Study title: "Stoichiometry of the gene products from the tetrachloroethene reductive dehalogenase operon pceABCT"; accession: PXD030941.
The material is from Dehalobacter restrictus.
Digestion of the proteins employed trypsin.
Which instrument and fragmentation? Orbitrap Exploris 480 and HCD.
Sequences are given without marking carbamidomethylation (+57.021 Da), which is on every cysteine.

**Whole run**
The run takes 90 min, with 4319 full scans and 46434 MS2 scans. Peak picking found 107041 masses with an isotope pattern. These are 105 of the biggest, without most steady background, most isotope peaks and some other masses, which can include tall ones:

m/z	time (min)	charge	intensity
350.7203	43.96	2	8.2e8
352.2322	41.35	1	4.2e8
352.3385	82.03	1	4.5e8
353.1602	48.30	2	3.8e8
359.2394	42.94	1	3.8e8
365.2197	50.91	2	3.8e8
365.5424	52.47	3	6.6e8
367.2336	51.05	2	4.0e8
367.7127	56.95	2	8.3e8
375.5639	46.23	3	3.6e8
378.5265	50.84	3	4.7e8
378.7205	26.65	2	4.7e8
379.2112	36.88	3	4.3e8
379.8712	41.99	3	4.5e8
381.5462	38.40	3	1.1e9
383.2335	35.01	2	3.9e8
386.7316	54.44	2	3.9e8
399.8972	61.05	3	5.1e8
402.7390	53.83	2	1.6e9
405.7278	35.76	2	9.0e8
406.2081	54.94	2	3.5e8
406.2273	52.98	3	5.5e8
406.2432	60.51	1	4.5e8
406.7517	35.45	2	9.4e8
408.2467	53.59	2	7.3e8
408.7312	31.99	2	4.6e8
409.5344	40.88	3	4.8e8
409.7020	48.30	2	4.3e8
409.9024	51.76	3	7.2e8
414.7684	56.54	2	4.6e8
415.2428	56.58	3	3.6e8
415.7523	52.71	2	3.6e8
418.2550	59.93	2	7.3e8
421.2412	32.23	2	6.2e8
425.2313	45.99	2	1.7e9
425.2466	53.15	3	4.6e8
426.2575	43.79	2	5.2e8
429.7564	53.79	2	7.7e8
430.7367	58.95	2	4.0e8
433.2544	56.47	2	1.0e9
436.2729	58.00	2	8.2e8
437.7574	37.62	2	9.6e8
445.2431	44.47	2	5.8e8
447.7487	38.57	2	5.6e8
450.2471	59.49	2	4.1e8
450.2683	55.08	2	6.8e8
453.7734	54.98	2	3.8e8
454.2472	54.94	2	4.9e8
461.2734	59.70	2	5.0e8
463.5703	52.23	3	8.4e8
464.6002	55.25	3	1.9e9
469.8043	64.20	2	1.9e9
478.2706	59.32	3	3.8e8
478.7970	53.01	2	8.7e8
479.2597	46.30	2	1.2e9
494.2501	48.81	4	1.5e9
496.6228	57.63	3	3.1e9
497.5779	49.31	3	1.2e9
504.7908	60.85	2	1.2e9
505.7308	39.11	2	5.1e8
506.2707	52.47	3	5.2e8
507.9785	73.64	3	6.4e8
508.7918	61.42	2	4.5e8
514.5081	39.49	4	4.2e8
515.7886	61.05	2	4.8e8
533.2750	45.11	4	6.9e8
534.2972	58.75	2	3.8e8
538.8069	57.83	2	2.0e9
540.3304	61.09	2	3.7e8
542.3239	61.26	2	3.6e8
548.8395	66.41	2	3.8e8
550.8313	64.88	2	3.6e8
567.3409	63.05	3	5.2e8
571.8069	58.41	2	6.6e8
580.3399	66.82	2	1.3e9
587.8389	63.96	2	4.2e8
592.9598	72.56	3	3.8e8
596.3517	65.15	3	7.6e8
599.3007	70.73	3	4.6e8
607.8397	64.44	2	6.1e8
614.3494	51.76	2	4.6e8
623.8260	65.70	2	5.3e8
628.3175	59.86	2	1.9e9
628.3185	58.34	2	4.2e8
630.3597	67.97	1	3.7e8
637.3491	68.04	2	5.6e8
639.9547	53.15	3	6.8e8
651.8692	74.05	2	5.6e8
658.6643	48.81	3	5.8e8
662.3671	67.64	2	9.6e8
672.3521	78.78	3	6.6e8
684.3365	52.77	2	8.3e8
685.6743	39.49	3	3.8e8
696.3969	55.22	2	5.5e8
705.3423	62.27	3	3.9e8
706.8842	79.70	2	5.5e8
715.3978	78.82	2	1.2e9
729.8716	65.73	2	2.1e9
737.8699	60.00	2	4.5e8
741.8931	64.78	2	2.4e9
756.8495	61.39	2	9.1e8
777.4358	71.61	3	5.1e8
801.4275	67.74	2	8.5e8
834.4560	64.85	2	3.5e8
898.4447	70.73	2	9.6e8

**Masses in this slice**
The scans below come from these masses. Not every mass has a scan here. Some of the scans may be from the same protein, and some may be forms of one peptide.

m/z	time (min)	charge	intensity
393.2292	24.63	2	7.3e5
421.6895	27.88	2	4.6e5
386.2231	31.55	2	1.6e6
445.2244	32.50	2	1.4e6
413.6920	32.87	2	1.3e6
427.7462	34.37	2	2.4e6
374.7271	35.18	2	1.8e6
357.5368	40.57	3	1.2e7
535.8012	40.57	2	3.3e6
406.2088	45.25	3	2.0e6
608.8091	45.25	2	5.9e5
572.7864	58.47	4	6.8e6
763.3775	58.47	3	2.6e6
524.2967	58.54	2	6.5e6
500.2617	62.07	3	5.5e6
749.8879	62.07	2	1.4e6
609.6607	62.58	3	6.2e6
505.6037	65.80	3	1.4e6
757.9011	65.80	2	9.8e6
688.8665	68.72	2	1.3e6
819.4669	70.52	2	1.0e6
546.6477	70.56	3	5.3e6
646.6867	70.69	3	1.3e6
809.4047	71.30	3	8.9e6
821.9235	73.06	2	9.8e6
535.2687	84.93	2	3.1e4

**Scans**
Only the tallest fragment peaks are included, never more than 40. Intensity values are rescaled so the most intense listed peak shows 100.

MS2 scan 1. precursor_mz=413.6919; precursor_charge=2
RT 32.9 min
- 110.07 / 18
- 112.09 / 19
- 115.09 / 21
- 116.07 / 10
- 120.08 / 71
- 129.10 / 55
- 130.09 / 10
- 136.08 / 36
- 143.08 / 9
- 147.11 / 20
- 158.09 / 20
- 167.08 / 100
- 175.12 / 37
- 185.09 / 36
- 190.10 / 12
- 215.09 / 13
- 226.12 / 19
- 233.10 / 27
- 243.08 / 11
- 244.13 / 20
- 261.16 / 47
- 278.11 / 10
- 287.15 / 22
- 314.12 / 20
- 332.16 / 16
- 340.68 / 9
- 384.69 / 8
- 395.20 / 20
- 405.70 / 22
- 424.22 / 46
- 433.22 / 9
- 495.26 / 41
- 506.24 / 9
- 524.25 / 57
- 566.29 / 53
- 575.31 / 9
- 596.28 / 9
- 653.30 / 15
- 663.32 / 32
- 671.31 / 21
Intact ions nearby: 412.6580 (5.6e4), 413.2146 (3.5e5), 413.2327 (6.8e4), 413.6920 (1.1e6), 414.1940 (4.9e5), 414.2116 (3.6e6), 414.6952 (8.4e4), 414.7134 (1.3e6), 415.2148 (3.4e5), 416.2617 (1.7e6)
Assignments:
y1 147.11
y2 261.16
y3 424.22
y4 495.26
y5 566.29
y1-H2O 129.10
y1-NH3 130.09
y2-NH3 244.13
b2-H2O 243.08
b3-H2O 314.12
a2 233.10
Imm-Y 136.08
Rank 1: EMAAYNK
Probability correct: 0.99

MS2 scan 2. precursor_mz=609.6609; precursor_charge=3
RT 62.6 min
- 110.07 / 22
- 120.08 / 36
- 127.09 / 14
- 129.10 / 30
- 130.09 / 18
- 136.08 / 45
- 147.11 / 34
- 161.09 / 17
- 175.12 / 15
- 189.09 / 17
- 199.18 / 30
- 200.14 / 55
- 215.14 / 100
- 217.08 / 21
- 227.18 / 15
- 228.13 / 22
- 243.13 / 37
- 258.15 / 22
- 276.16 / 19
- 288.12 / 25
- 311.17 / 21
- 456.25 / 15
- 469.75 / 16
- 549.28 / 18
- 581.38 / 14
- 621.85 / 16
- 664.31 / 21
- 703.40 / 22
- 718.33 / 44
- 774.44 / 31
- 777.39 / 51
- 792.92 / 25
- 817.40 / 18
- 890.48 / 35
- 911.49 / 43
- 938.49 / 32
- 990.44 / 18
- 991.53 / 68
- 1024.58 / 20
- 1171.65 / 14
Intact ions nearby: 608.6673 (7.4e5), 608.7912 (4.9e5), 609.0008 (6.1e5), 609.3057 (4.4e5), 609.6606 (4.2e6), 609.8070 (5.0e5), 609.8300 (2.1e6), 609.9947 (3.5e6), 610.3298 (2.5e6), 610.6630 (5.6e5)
Assignments:
y1 147.11
y2 276.16
y7 703.40
y8 774.44
y9 911.49
y9²⁺ 456.25
y10 1024.58
y11 1171.65
y12²⁺ 621.85
y16²⁺ 792.92
b2 243.13
y1-H2O 129.10
y1-NH3 130.09
y2-H2O 258.15
a2 215.14
Imm-H 110.07
Imm-F 120.08
Rank 1: LEGDGLAFLHAGGTIVEK
Probability correct: 0.99

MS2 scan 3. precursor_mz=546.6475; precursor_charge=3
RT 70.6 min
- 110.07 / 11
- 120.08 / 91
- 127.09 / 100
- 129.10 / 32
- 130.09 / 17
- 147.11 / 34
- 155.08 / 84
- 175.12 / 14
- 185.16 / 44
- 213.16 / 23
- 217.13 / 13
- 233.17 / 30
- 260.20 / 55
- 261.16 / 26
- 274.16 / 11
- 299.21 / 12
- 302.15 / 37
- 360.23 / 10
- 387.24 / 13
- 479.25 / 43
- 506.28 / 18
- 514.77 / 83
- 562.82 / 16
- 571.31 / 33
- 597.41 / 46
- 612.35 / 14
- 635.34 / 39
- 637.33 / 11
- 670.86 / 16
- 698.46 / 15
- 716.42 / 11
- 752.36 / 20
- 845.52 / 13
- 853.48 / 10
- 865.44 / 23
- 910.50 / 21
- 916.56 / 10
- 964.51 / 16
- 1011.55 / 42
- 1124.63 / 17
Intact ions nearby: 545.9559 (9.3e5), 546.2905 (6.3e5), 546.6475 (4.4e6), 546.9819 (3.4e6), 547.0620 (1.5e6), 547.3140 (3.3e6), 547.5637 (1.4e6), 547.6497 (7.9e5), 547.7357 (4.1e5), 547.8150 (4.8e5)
Assignments:
y1 147.11
y2 260.20
y6 716.42
y7 853.48
y8 910.50
y9 1011.55
y9²⁺ 506.28
y10 1124.63
y10²⁺ 562.82
y11²⁺ 612.35
b2 155.08
b3 302.15
y1-H2O 129.10
y1-NH3 130.09
a2 127.09
a3 274.16
int IV-CO 185.16
int IV 213.16
int FI-CO 233.17
int FI 261.16
int FIV 360.23
Imm-H 110.07
Imm-F 120.08
Rank 1: GPFIVITGHDLLDLK
Probability correct: 0.99

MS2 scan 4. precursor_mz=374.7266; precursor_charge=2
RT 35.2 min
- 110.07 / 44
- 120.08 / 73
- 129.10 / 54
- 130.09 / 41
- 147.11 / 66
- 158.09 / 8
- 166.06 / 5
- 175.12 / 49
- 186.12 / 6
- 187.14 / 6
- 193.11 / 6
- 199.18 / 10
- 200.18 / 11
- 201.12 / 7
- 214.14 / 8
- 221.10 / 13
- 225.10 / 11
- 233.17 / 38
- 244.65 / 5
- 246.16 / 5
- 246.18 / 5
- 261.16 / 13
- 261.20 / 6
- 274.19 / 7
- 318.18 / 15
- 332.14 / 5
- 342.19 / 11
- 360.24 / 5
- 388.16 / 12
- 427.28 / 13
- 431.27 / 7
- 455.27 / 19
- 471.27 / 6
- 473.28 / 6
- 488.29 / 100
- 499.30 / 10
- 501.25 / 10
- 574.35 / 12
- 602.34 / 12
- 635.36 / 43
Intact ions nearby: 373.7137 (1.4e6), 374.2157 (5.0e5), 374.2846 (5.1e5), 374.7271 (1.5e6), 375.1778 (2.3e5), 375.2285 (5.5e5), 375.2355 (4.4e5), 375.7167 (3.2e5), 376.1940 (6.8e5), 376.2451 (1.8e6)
Assignments:
y1 175.12
y3 360.24
y4 431.27
y5 488.29
y5²⁺ 244.65
y6 635.36
b2 261.16
b3 318.18
y1-NH3 158.09
y5-NH3 471.27
a2 233.17
int GK 186.12
Imm-F 120.08
Rank 1: LFGAGKR
Probability correct: 0.85

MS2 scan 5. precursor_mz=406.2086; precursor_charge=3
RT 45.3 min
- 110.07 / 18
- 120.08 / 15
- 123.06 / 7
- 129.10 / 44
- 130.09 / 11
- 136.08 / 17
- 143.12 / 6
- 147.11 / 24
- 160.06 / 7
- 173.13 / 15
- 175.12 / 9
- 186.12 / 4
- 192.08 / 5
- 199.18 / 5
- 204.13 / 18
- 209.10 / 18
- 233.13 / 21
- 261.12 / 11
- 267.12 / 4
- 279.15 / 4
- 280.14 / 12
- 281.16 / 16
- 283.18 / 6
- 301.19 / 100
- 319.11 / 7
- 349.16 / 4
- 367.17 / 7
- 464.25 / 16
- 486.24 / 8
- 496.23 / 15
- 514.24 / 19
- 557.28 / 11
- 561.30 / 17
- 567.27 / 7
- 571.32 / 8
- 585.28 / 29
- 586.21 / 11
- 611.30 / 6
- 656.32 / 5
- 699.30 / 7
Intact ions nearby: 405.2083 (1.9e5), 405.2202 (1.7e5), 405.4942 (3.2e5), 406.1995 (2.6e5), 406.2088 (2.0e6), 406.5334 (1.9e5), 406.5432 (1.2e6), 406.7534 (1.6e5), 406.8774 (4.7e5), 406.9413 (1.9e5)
Assignments:
y1 147.11
y2 204.13
y3 301.19
y4 464.25
y5 561.30
y5²⁺ 281.16
b2 209.10
b3 280.14
b4 367.17
b5 514.24
b6 585.28
b7 656.32
y1-H2O 129.10
y1-NH3 130.09
y2-H2O 186.12
y3-H2O 283.18
b4-H2O 349.16
b5-H2O 496.23
b6-H2O 567.27
a5 486.24
a6 557.28
int PY-CO 233.13
int PY 261.12
Imm-H 110.07
Imm-F 120.08
Imm-Y 136.08
Rank 1: AHASFAAPYPGK
Probability correct: 0.99

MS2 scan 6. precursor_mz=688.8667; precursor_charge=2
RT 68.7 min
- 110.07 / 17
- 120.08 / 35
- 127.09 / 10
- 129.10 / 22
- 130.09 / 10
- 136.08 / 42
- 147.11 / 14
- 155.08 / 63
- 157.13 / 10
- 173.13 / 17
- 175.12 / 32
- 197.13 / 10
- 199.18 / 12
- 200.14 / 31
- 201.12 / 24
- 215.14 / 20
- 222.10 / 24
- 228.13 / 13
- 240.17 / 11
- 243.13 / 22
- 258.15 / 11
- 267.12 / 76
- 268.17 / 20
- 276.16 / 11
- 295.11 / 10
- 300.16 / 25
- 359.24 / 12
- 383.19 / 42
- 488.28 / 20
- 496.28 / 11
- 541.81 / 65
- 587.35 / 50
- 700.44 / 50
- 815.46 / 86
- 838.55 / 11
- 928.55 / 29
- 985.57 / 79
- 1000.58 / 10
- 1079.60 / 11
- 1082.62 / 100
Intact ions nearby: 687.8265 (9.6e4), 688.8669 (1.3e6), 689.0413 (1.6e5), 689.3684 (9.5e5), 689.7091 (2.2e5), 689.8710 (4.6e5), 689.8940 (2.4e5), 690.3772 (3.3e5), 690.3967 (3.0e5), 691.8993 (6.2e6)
Assignments:
y1 175.12
y3 359.24
y4 488.28
y5 587.35
y6 700.44
y7 815.46
y8 928.55
y9 985.57
y10 1082.62
y10²⁺ 541.81
b2 295.11
a2 267.12
int PG-CO 127.09
int PG 155.08
int EI-CO 215.14
int EI 243.13
int PGI 268.17
int PGID 383.19
int PGIDI 496.28
Imm-Y 136.08
Rank 1: MYPGIDIVEIAR
Probability correct: 0.99

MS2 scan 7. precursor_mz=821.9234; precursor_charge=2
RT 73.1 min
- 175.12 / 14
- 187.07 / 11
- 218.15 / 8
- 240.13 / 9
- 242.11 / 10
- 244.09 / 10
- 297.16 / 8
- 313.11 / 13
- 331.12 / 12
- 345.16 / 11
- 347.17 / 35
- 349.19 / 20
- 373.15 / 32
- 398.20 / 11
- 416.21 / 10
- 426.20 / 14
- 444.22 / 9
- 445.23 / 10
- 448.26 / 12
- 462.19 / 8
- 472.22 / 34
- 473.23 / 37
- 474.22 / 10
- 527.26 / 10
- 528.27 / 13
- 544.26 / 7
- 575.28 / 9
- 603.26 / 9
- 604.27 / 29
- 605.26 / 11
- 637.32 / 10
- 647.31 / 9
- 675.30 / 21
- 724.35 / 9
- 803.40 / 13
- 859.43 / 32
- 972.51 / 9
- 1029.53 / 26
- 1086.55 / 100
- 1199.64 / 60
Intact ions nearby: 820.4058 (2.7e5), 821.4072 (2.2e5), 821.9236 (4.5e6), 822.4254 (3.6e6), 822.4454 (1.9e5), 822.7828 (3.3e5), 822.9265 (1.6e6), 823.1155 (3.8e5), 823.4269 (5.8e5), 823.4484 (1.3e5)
Assignments:
y1 175.12
y3 347.17
y4 462.19
y5 575.28
y8 859.43
y9 972.51
y10 1029.53
y11 1086.55
y12 1199.64
b2 187.07
b3 244.09
b4 331.12
b4-H2O 313.11
b5-H2O 426.20
Rank 1: GEGSILGGLGNLLDGDR
Probability correct: 0.99

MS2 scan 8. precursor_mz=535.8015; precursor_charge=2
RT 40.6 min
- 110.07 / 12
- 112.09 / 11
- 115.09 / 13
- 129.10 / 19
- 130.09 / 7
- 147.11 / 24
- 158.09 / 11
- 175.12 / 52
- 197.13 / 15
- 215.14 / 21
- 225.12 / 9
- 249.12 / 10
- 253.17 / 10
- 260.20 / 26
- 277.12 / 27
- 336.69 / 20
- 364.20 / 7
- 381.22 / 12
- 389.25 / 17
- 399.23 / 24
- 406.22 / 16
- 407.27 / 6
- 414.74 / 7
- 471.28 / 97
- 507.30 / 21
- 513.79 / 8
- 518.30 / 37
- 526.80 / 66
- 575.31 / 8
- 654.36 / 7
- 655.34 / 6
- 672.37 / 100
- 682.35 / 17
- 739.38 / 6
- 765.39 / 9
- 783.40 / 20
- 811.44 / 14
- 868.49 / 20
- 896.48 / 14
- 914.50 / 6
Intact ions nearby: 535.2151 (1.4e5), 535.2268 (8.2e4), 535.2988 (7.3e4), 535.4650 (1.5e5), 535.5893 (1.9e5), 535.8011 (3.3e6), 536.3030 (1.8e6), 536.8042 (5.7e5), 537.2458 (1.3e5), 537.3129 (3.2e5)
Assignments:
y1 175.12
y3 389.25
y4 518.30
y5 575.31
y6 672.37
y6²⁺ 336.69
y7²⁺ 414.74
y8²⁺ 471.28
b3 399.23
b6 682.35
b7 783.40
b8 896.48
y1-NH3 158.09
y6-H2O 654.36
y6-NH3 655.34
y7-NH3 811.44
y7-NH3²⁺ 406.22
b2-H2O 225.12
b3-H2O 381.22
b7-H2O 765.39
a2 215.14
a8 868.49
precursor-H2O²⁺ 526.80
Imm-R-NH3 112.09
Rank 1: ELRPGETLR
Probability correct: 0.99

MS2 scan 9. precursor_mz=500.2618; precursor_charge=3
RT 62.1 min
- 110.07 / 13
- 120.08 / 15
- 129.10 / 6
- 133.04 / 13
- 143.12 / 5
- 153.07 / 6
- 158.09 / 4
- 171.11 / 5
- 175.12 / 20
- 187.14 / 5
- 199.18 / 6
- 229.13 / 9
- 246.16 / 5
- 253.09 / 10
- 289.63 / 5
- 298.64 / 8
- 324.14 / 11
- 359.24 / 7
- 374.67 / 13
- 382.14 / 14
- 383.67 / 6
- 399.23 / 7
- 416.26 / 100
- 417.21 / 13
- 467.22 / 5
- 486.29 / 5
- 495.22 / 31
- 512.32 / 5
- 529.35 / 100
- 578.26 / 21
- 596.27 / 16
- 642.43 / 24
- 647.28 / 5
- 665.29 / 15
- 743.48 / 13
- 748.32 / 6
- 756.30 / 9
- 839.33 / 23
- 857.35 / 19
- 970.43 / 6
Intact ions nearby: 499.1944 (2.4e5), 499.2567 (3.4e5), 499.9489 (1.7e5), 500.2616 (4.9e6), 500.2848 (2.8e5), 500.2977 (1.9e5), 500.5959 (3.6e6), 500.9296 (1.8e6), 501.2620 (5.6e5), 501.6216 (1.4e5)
Assignments:
y1 175.12
y2 246.16
y3 359.24
y4 416.26
y5 529.35
y6 642.43
y7 743.48
b2 253.09
b3 382.14
b4 495.22
b5 596.27
b5²⁺ 298.64
b6 756.30
b7 857.35
b8 970.43
y1-NH3 158.09
y2-NH3 229.13
y4-NH3 399.23
y5-NH3 512.32
b5-H2O 578.26
b5-H2O²⁺ 289.63
b7-H2O 839.33
a4 467.22
int IG-CO 143.12
int IG 171.11
Imm-H 110.07
Imm-C(cam) 133.04
Rank 1: HDELTCTLIGLAR
Probability correct: 0.99

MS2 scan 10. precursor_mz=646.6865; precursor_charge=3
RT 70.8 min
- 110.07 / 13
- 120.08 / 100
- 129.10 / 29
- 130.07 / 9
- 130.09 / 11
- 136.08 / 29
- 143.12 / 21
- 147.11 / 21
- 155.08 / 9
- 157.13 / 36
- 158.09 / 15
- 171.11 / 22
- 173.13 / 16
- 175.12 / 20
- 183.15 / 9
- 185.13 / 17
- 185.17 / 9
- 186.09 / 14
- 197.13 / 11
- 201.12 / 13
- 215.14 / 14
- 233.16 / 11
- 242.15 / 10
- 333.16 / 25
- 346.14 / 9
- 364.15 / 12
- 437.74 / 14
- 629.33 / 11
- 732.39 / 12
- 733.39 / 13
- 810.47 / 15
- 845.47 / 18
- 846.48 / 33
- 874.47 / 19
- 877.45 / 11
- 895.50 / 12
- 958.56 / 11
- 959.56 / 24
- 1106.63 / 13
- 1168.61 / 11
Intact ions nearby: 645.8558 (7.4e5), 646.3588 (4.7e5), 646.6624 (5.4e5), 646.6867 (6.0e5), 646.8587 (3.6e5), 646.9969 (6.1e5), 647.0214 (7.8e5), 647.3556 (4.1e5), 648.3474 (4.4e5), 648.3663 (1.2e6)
Assignments:
y1 175.12
y7 895.50
y9 1168.61
y16²⁺ 877.45
b2 185.13
b3 242.15
y1-NH3 158.09
a2 157.13
Imm-H 110.07
Rank 1: ALGTGLSGLSWHDIEILR
Probability correct: 0.90
Looks chimeric with: NAFILIDDITR (2+, m/z 645.86): b2 186.09, b3 333.16, y6 732.39, y7 845.47, y8 958.56

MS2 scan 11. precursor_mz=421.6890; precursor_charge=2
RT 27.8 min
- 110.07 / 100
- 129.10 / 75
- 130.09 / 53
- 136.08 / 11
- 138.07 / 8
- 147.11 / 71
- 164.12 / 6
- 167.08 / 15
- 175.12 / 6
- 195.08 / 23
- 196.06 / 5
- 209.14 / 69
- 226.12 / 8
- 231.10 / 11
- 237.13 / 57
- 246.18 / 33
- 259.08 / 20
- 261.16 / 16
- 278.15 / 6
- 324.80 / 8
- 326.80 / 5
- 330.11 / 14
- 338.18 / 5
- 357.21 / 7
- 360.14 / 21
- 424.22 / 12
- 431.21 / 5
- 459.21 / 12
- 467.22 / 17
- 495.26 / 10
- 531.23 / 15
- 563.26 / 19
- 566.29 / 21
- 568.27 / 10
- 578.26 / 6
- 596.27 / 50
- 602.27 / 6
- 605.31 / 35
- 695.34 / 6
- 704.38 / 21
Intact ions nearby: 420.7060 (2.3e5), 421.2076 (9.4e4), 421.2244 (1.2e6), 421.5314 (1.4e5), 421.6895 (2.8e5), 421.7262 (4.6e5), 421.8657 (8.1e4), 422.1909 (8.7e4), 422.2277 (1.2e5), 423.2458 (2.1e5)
Relative to scan 1, this peptide measures about 15.99 Da heavier. Recurring here: scan 1's y1, y2, y3, y4 and y5.
Assignments:
y1 147.11
y2 261.16
y3 424.22
y4 495.26
y5 566.29
y1-H2O 129.10
y1-NH3 130.09
b2-H2O 259.08
b3-H2O 330.11
Imm-Y 136.08
Rank 1: EM[+15.9949]AAYNK
Probability correct: 0.99
Looks chimeric with: HVTEEVK (2+, m/z 421.22): b2 237.13, y2 246.18, b3 338.18, b4 467.22, b5 596.27, y5 605.31, y6 704.38

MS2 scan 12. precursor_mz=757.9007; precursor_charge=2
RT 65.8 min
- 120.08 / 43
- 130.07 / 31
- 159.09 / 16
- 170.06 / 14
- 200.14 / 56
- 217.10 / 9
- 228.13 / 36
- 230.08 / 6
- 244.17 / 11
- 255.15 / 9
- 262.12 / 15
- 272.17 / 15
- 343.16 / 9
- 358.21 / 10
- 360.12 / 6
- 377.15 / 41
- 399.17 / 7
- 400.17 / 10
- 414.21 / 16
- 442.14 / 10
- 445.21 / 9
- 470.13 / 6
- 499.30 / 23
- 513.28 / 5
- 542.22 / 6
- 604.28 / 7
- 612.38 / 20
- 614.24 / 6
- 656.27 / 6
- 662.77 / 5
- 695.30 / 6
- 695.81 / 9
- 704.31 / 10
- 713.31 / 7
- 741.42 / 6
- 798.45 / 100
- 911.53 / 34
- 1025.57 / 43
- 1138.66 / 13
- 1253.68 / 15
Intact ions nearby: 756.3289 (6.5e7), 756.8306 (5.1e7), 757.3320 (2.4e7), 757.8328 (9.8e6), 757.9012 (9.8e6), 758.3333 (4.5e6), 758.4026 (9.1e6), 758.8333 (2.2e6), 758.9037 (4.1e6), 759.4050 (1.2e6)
Assignments:
y2 272.17
y5 499.30
y6 612.38
y7 741.42
y8 798.45
y9 911.53
y10 1025.57
y11 1138.66
y12 1253.68
b2 262.12
b3 377.15
b5 604.28
y2-NH3 255.15
b3-NH3 360.12
int LN-CO 200.14
int LN 228.13
int ND 230.08
int NDL 343.16
Imm-F 120.08
Rank 1: FNDLNIGEIGGLPR
Probability correct: 0.99

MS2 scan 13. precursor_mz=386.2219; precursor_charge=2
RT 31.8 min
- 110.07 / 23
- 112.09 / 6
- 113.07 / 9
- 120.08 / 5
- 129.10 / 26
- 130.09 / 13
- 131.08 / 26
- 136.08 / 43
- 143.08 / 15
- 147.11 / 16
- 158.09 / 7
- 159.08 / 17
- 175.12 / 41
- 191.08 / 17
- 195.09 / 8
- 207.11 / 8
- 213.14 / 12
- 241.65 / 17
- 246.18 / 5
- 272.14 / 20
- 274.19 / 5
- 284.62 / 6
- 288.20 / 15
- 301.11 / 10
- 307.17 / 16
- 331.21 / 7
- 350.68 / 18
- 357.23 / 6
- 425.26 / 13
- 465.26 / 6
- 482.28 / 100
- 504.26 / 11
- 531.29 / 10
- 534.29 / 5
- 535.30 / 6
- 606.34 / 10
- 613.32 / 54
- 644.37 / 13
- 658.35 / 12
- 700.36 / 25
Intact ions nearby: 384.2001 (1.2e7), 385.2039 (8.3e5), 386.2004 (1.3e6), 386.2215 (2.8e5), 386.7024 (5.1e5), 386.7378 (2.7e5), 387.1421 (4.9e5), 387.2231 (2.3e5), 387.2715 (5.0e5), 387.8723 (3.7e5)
Assignments:
y1 147.11
y6 658.35
y1-H2O 129.10
y1-NH3 130.09
Imm-H 110.07
Rank 1: ISLSHSK
Probability correct: 0.35

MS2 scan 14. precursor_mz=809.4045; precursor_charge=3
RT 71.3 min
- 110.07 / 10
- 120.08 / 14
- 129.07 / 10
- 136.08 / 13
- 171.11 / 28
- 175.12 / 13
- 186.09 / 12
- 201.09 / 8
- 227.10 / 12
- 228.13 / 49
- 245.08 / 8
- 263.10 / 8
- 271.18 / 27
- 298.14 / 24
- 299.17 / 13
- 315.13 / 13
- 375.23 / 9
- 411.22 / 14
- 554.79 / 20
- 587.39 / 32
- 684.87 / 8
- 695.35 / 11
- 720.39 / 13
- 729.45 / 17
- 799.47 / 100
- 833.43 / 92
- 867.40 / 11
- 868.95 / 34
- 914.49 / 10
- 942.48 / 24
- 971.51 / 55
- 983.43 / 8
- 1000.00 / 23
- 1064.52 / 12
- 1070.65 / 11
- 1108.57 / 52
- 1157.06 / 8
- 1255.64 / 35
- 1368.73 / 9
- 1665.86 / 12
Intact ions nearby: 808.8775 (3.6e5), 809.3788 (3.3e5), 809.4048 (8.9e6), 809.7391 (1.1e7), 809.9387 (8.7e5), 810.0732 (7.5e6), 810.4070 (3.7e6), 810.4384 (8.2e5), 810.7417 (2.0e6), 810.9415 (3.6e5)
Assignments: no ion series assigned
Rank 1: unidentified

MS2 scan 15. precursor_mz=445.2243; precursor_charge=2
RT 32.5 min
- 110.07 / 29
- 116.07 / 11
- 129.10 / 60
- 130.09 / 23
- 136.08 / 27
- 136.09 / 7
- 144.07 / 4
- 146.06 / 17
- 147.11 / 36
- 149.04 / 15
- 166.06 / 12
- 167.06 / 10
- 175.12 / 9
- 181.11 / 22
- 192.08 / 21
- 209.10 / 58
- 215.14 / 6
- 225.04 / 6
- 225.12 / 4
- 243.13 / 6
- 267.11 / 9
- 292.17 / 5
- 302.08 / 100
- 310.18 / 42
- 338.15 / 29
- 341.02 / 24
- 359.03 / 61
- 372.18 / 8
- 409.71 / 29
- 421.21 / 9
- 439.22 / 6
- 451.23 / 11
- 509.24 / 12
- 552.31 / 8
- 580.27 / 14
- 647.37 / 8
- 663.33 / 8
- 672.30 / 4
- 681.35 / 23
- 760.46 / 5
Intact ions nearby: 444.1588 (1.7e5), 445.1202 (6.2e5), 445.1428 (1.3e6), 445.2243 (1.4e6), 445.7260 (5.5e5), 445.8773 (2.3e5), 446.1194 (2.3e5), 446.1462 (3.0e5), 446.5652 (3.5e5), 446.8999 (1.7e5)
Assignments:
y1 147.11
y2 310.18
y3 439.22
y4 552.31
y5 681.35
y6²⁺ 409.71
b2 209.10
b3 338.15
b4 451.23
b5 580.27
y1-H2O 129.10
y1-NH3 130.09
y2-H2O 292.17
y3-H2O 421.21
y5-H2O 663.33
a2 181.11
int EI-CO 215.14
int EI-H2O 225.12
int EI 243.13
int HE 267.11
int EIE 372.18
int HEIE 509.24
Imm-H 110.07
Imm-Y 136.08
Rank 1: AHEIEYK
Probability correct: 0.99

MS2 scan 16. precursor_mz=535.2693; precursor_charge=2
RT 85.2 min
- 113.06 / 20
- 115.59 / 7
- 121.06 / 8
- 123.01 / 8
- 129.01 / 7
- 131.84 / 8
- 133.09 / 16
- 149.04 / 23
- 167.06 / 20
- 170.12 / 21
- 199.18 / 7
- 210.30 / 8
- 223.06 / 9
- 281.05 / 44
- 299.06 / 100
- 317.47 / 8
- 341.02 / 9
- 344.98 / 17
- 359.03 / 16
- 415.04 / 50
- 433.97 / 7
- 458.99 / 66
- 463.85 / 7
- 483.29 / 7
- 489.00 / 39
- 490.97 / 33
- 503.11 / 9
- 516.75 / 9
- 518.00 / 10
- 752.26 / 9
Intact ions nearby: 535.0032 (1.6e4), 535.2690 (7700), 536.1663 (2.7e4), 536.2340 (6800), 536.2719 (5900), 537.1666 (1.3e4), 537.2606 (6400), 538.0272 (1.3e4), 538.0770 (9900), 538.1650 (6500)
Assignments: no ion series assigned
Rank 1: no confident match

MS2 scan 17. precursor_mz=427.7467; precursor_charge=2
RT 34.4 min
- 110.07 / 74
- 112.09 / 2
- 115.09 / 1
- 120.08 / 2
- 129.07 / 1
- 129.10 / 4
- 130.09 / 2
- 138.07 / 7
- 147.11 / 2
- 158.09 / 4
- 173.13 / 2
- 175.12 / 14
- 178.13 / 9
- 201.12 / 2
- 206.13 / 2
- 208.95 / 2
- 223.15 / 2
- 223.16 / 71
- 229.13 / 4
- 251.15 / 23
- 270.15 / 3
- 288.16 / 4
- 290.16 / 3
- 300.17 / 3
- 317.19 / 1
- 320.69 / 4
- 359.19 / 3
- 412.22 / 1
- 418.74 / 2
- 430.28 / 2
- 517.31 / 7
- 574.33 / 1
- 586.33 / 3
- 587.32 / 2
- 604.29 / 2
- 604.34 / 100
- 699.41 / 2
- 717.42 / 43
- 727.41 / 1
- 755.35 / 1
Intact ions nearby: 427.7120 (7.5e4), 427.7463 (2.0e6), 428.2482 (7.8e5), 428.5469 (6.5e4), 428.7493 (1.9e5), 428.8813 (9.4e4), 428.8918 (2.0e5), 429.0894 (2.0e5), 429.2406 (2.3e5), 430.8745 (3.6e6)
Assignments:
y1 175.12
y3 317.19
y4 430.28
y5 517.31
y6 604.34
y7 717.42
b2 251.15
y1-NH3 158.09
y2-NH3 229.13
y3-NH3 300.17
y6-H2O 586.33
y6-NH3 587.32
y7-H2O 699.41
a2 223.16
precursor-H2O²⁺ 418.74
int IS-CO 173.13
int IS 201.12
int ISS-H2O 270.15
int ISS 288.16
int SSLA 359.19
Imm-H 110.07
Imm-R-NH3 112.09
Rank 1: HISSLAAR
Probability correct: 0.99

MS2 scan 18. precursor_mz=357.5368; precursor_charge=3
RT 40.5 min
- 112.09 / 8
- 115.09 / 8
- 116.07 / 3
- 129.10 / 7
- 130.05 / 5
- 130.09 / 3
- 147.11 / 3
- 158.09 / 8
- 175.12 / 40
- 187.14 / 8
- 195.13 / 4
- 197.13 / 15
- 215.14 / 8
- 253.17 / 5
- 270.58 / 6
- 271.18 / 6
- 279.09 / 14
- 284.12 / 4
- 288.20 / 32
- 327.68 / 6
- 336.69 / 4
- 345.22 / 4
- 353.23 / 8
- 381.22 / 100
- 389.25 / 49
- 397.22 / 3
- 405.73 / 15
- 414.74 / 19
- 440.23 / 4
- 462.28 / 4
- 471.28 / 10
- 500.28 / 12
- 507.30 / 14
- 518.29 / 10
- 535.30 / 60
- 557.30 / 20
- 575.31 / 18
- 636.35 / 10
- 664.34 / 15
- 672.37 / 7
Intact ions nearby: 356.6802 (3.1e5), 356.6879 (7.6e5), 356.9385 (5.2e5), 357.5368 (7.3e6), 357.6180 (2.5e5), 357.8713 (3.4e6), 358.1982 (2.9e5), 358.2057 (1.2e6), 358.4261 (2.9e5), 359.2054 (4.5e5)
Same neutral mass as scan 8, at another charge and at about the same time. Shared peaks include scan 8's y1, y3, y4, y5, y6, y6²⁺, y7²⁺ and y8²⁺.
Assignments:
y1 175.12
y2 288.20
y3 389.25
y3²⁺ 195.13
y4 518.29
y5 575.31
y6 672.37
y6²⁺ 336.69
y7²⁺ 414.74
y8²⁺ 471.28
y1-NH3 158.09
y2-NH3 271.18
y4-H2O 500.28
y5-H2O 557.30
y6-H2O²⁺ 327.68
y7-H2O²⁺ 405.73
y8-H2O²⁺ 462.28
b3-H2O 381.22
b5-H2O 535.30
b6-H2O 664.34
a2 215.14
int PGE 284.12
int RPGE 440.23
Imm-R-NH3 112.09
Rank 1: ELRPGETLR
Probability correct: 0.99

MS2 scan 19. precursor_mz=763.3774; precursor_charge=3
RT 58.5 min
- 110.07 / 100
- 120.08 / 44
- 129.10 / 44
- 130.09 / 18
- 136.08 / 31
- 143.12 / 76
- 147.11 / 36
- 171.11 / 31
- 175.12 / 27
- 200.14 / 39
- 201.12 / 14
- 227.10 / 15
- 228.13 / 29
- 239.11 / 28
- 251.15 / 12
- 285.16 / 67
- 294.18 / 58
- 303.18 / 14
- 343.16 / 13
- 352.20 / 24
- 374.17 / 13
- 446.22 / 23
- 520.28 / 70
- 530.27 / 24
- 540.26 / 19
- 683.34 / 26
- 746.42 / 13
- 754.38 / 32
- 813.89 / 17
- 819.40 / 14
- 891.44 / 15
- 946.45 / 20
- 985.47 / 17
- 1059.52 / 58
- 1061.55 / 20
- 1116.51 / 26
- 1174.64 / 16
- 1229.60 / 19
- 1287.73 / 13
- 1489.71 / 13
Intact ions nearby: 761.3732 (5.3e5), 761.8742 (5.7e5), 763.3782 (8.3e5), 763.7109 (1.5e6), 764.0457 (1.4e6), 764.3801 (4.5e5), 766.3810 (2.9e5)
Assignments:
y1 147.11
y2 294.18
y4 520.28
y5 683.34
y6 754.38
y7 891.44
y7²⁺ 446.22
y9 1059.52
y9²⁺ 530.27
y13 1489.71
y14²⁺ 813.89
b2 171.11
b3 285.16
b9 985.47
b10 1116.51
b11 1229.60
y1-H2O 129.10
y1-NH3 130.09
a2 143.12
int IN-CO 200.14
int PE 227.10
int IN 228.13
int TH 239.11
int PEF 374.17
int PAHAY 540.26
Imm-H 110.07
Imm-F 120.08
Imm-Y 136.08
Rank 1: GINIYTHGEMLPAHAYPEFK
Probability correct: 0.99

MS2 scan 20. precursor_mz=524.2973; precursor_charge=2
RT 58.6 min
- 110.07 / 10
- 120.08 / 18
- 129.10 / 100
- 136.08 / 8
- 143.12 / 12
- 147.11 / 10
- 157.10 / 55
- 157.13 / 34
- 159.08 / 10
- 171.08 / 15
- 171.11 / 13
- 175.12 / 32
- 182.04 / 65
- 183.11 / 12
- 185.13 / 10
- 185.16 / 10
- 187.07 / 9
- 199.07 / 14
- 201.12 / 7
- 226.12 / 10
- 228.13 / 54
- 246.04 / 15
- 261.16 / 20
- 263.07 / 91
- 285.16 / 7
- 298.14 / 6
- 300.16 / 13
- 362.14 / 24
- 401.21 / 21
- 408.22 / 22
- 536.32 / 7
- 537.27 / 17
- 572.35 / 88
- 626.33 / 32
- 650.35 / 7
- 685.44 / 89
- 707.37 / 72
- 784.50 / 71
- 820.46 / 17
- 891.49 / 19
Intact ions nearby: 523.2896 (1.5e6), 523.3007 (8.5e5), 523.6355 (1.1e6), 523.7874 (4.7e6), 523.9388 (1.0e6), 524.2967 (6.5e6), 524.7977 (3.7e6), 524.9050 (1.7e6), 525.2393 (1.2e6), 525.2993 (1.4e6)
Assignments:
y1 147.11
y2 261.16
y3 408.22
y4 537.27
y5 650.35
y6 707.37
y7 820.46
y8 891.49
b2 157.10
b3 228.13
a2 129.10
int GIE 300.16
Imm-F 120.08
Rank 1: GVAIGIEFNK
Probability correct: 0.99
Looks chimeric with: DM[+15.9949]VIGQVLR (2+, m/z 523.79): y1 175.12, b2 263.07, b3 362.14, y5 572.35, y6 685.44, y7 784.50

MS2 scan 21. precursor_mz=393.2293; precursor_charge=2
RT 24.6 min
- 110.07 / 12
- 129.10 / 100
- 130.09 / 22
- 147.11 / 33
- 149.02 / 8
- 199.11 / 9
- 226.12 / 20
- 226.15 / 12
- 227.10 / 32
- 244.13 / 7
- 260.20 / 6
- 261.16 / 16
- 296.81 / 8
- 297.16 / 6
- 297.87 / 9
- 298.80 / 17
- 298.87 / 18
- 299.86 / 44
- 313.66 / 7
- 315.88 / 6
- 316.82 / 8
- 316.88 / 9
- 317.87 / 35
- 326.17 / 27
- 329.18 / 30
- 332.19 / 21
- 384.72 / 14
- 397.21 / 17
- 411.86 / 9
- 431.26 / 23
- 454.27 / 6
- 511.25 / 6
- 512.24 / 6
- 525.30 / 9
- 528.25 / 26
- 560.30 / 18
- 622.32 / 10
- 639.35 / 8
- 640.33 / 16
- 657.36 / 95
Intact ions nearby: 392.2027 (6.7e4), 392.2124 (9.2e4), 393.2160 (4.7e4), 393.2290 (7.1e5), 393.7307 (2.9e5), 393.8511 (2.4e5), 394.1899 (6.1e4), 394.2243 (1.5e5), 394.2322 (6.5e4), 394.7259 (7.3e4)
Assignments:
y1 147.11
y2 261.16
y3 332.19
y4 431.26
y5 560.30
y6 657.36
y6²⁺ 329.18
b2 226.15
b4 454.27
b5 525.30
b6 639.35
y1-H2O 129.10
y1-NH3 130.09
y2-NH3 244.13
y6-NH3 640.33
b6-NH3 622.32
precursor-NH3²⁺ 384.72
int PE-CO 199.11
int PE 227.10
int PEV 326.17
int PEVA 397.21
int PEVAN 511.25
Rank 1: KPEVANK
Probability correct: 0.99

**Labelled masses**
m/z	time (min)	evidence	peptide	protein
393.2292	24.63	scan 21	KPEVANK	hcp
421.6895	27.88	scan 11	EM[+15.9949]AAYNK	-
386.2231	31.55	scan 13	ISLSHSK (only a guess)	acpS, if the peptide is right
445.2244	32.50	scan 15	AHEIEYK	TIGR00266 family protein (A0A857DH61)
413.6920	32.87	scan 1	EMAAYNK	-
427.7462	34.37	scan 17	HISSLAAR	acpS
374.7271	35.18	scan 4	LFGAGKR	TIGR00266 family protein (A0A857DH61)
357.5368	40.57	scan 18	ELRPGETLR	TIGR00266 family protein (A0A857DH61)
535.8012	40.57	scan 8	ELRPGETLR	TIGR00266 family protein (A0A857DH61)
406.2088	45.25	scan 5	AHASFAAPYPGK	TIGR00266 family protein (A0A857DH61)
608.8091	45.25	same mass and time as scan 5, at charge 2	AHASFAAPYPGK	TIGR00266 family protein (A0A857DH61)
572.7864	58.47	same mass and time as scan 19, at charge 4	GINIYTHGEMLPAHAYPEFK	hcp
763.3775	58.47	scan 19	GINIYTHGEMLPAHAYPEFK	hcp
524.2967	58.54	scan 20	GVAIGIEFNK	TIGR00266 family protein (A0A857DH61)
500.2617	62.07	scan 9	HDELTCTLIGLAR	hcp
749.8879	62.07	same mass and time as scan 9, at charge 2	HDELTCTLIGLAR	hcp
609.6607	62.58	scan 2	LEGDGLAFLHAGGTIVEK	TIGR00266 family protein (A0A857DH61)
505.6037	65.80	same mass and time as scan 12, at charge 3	FNDLNIGEIGGLPR	hcp
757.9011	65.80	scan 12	FNDLNIGEIGGLPR	hcp
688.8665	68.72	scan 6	MYPGIDIVEIAR	acpS
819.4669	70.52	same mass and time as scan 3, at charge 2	GPFIVITGHDLLDLK	hcp
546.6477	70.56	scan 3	GPFIVITGHDLLDLK	hcp
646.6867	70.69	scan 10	ALGTGLSGLSWHDIEILR	acpS
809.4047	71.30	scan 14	unassigned	-
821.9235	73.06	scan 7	GEGSILGGLGNLLDGDR	TIGR00266 family protein (A0A857DH61)
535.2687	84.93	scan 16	unassigned	-

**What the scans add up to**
- Scans 2, 4, 5, 7, 8, 15, 18 and 20: 7 peptides of TIGR00266 family protein (GQ588_08500, A0A857DH61). These scans cover residues 4-10, 65-71, 91-102, 128-137, 154-180 and 251-267 of its 267 residues.
- Scans 3, 9, 12, 19 and 21: 5 peptides of Hydroxylamine reductase (hcp, A0A857DKQ4). These scans cover residues 27-46, 203-217, 227-246 and 408-421 of its 520 residues.
- Scans 6, 10 and 17: 3 peptides of Holo-[acyl-carrier-protein] synthase (acpS, A0A857DKU4). These scans cover residues 1-12, 40-47 and 57-74 of its 118 residues. Scan 13 may belong here too.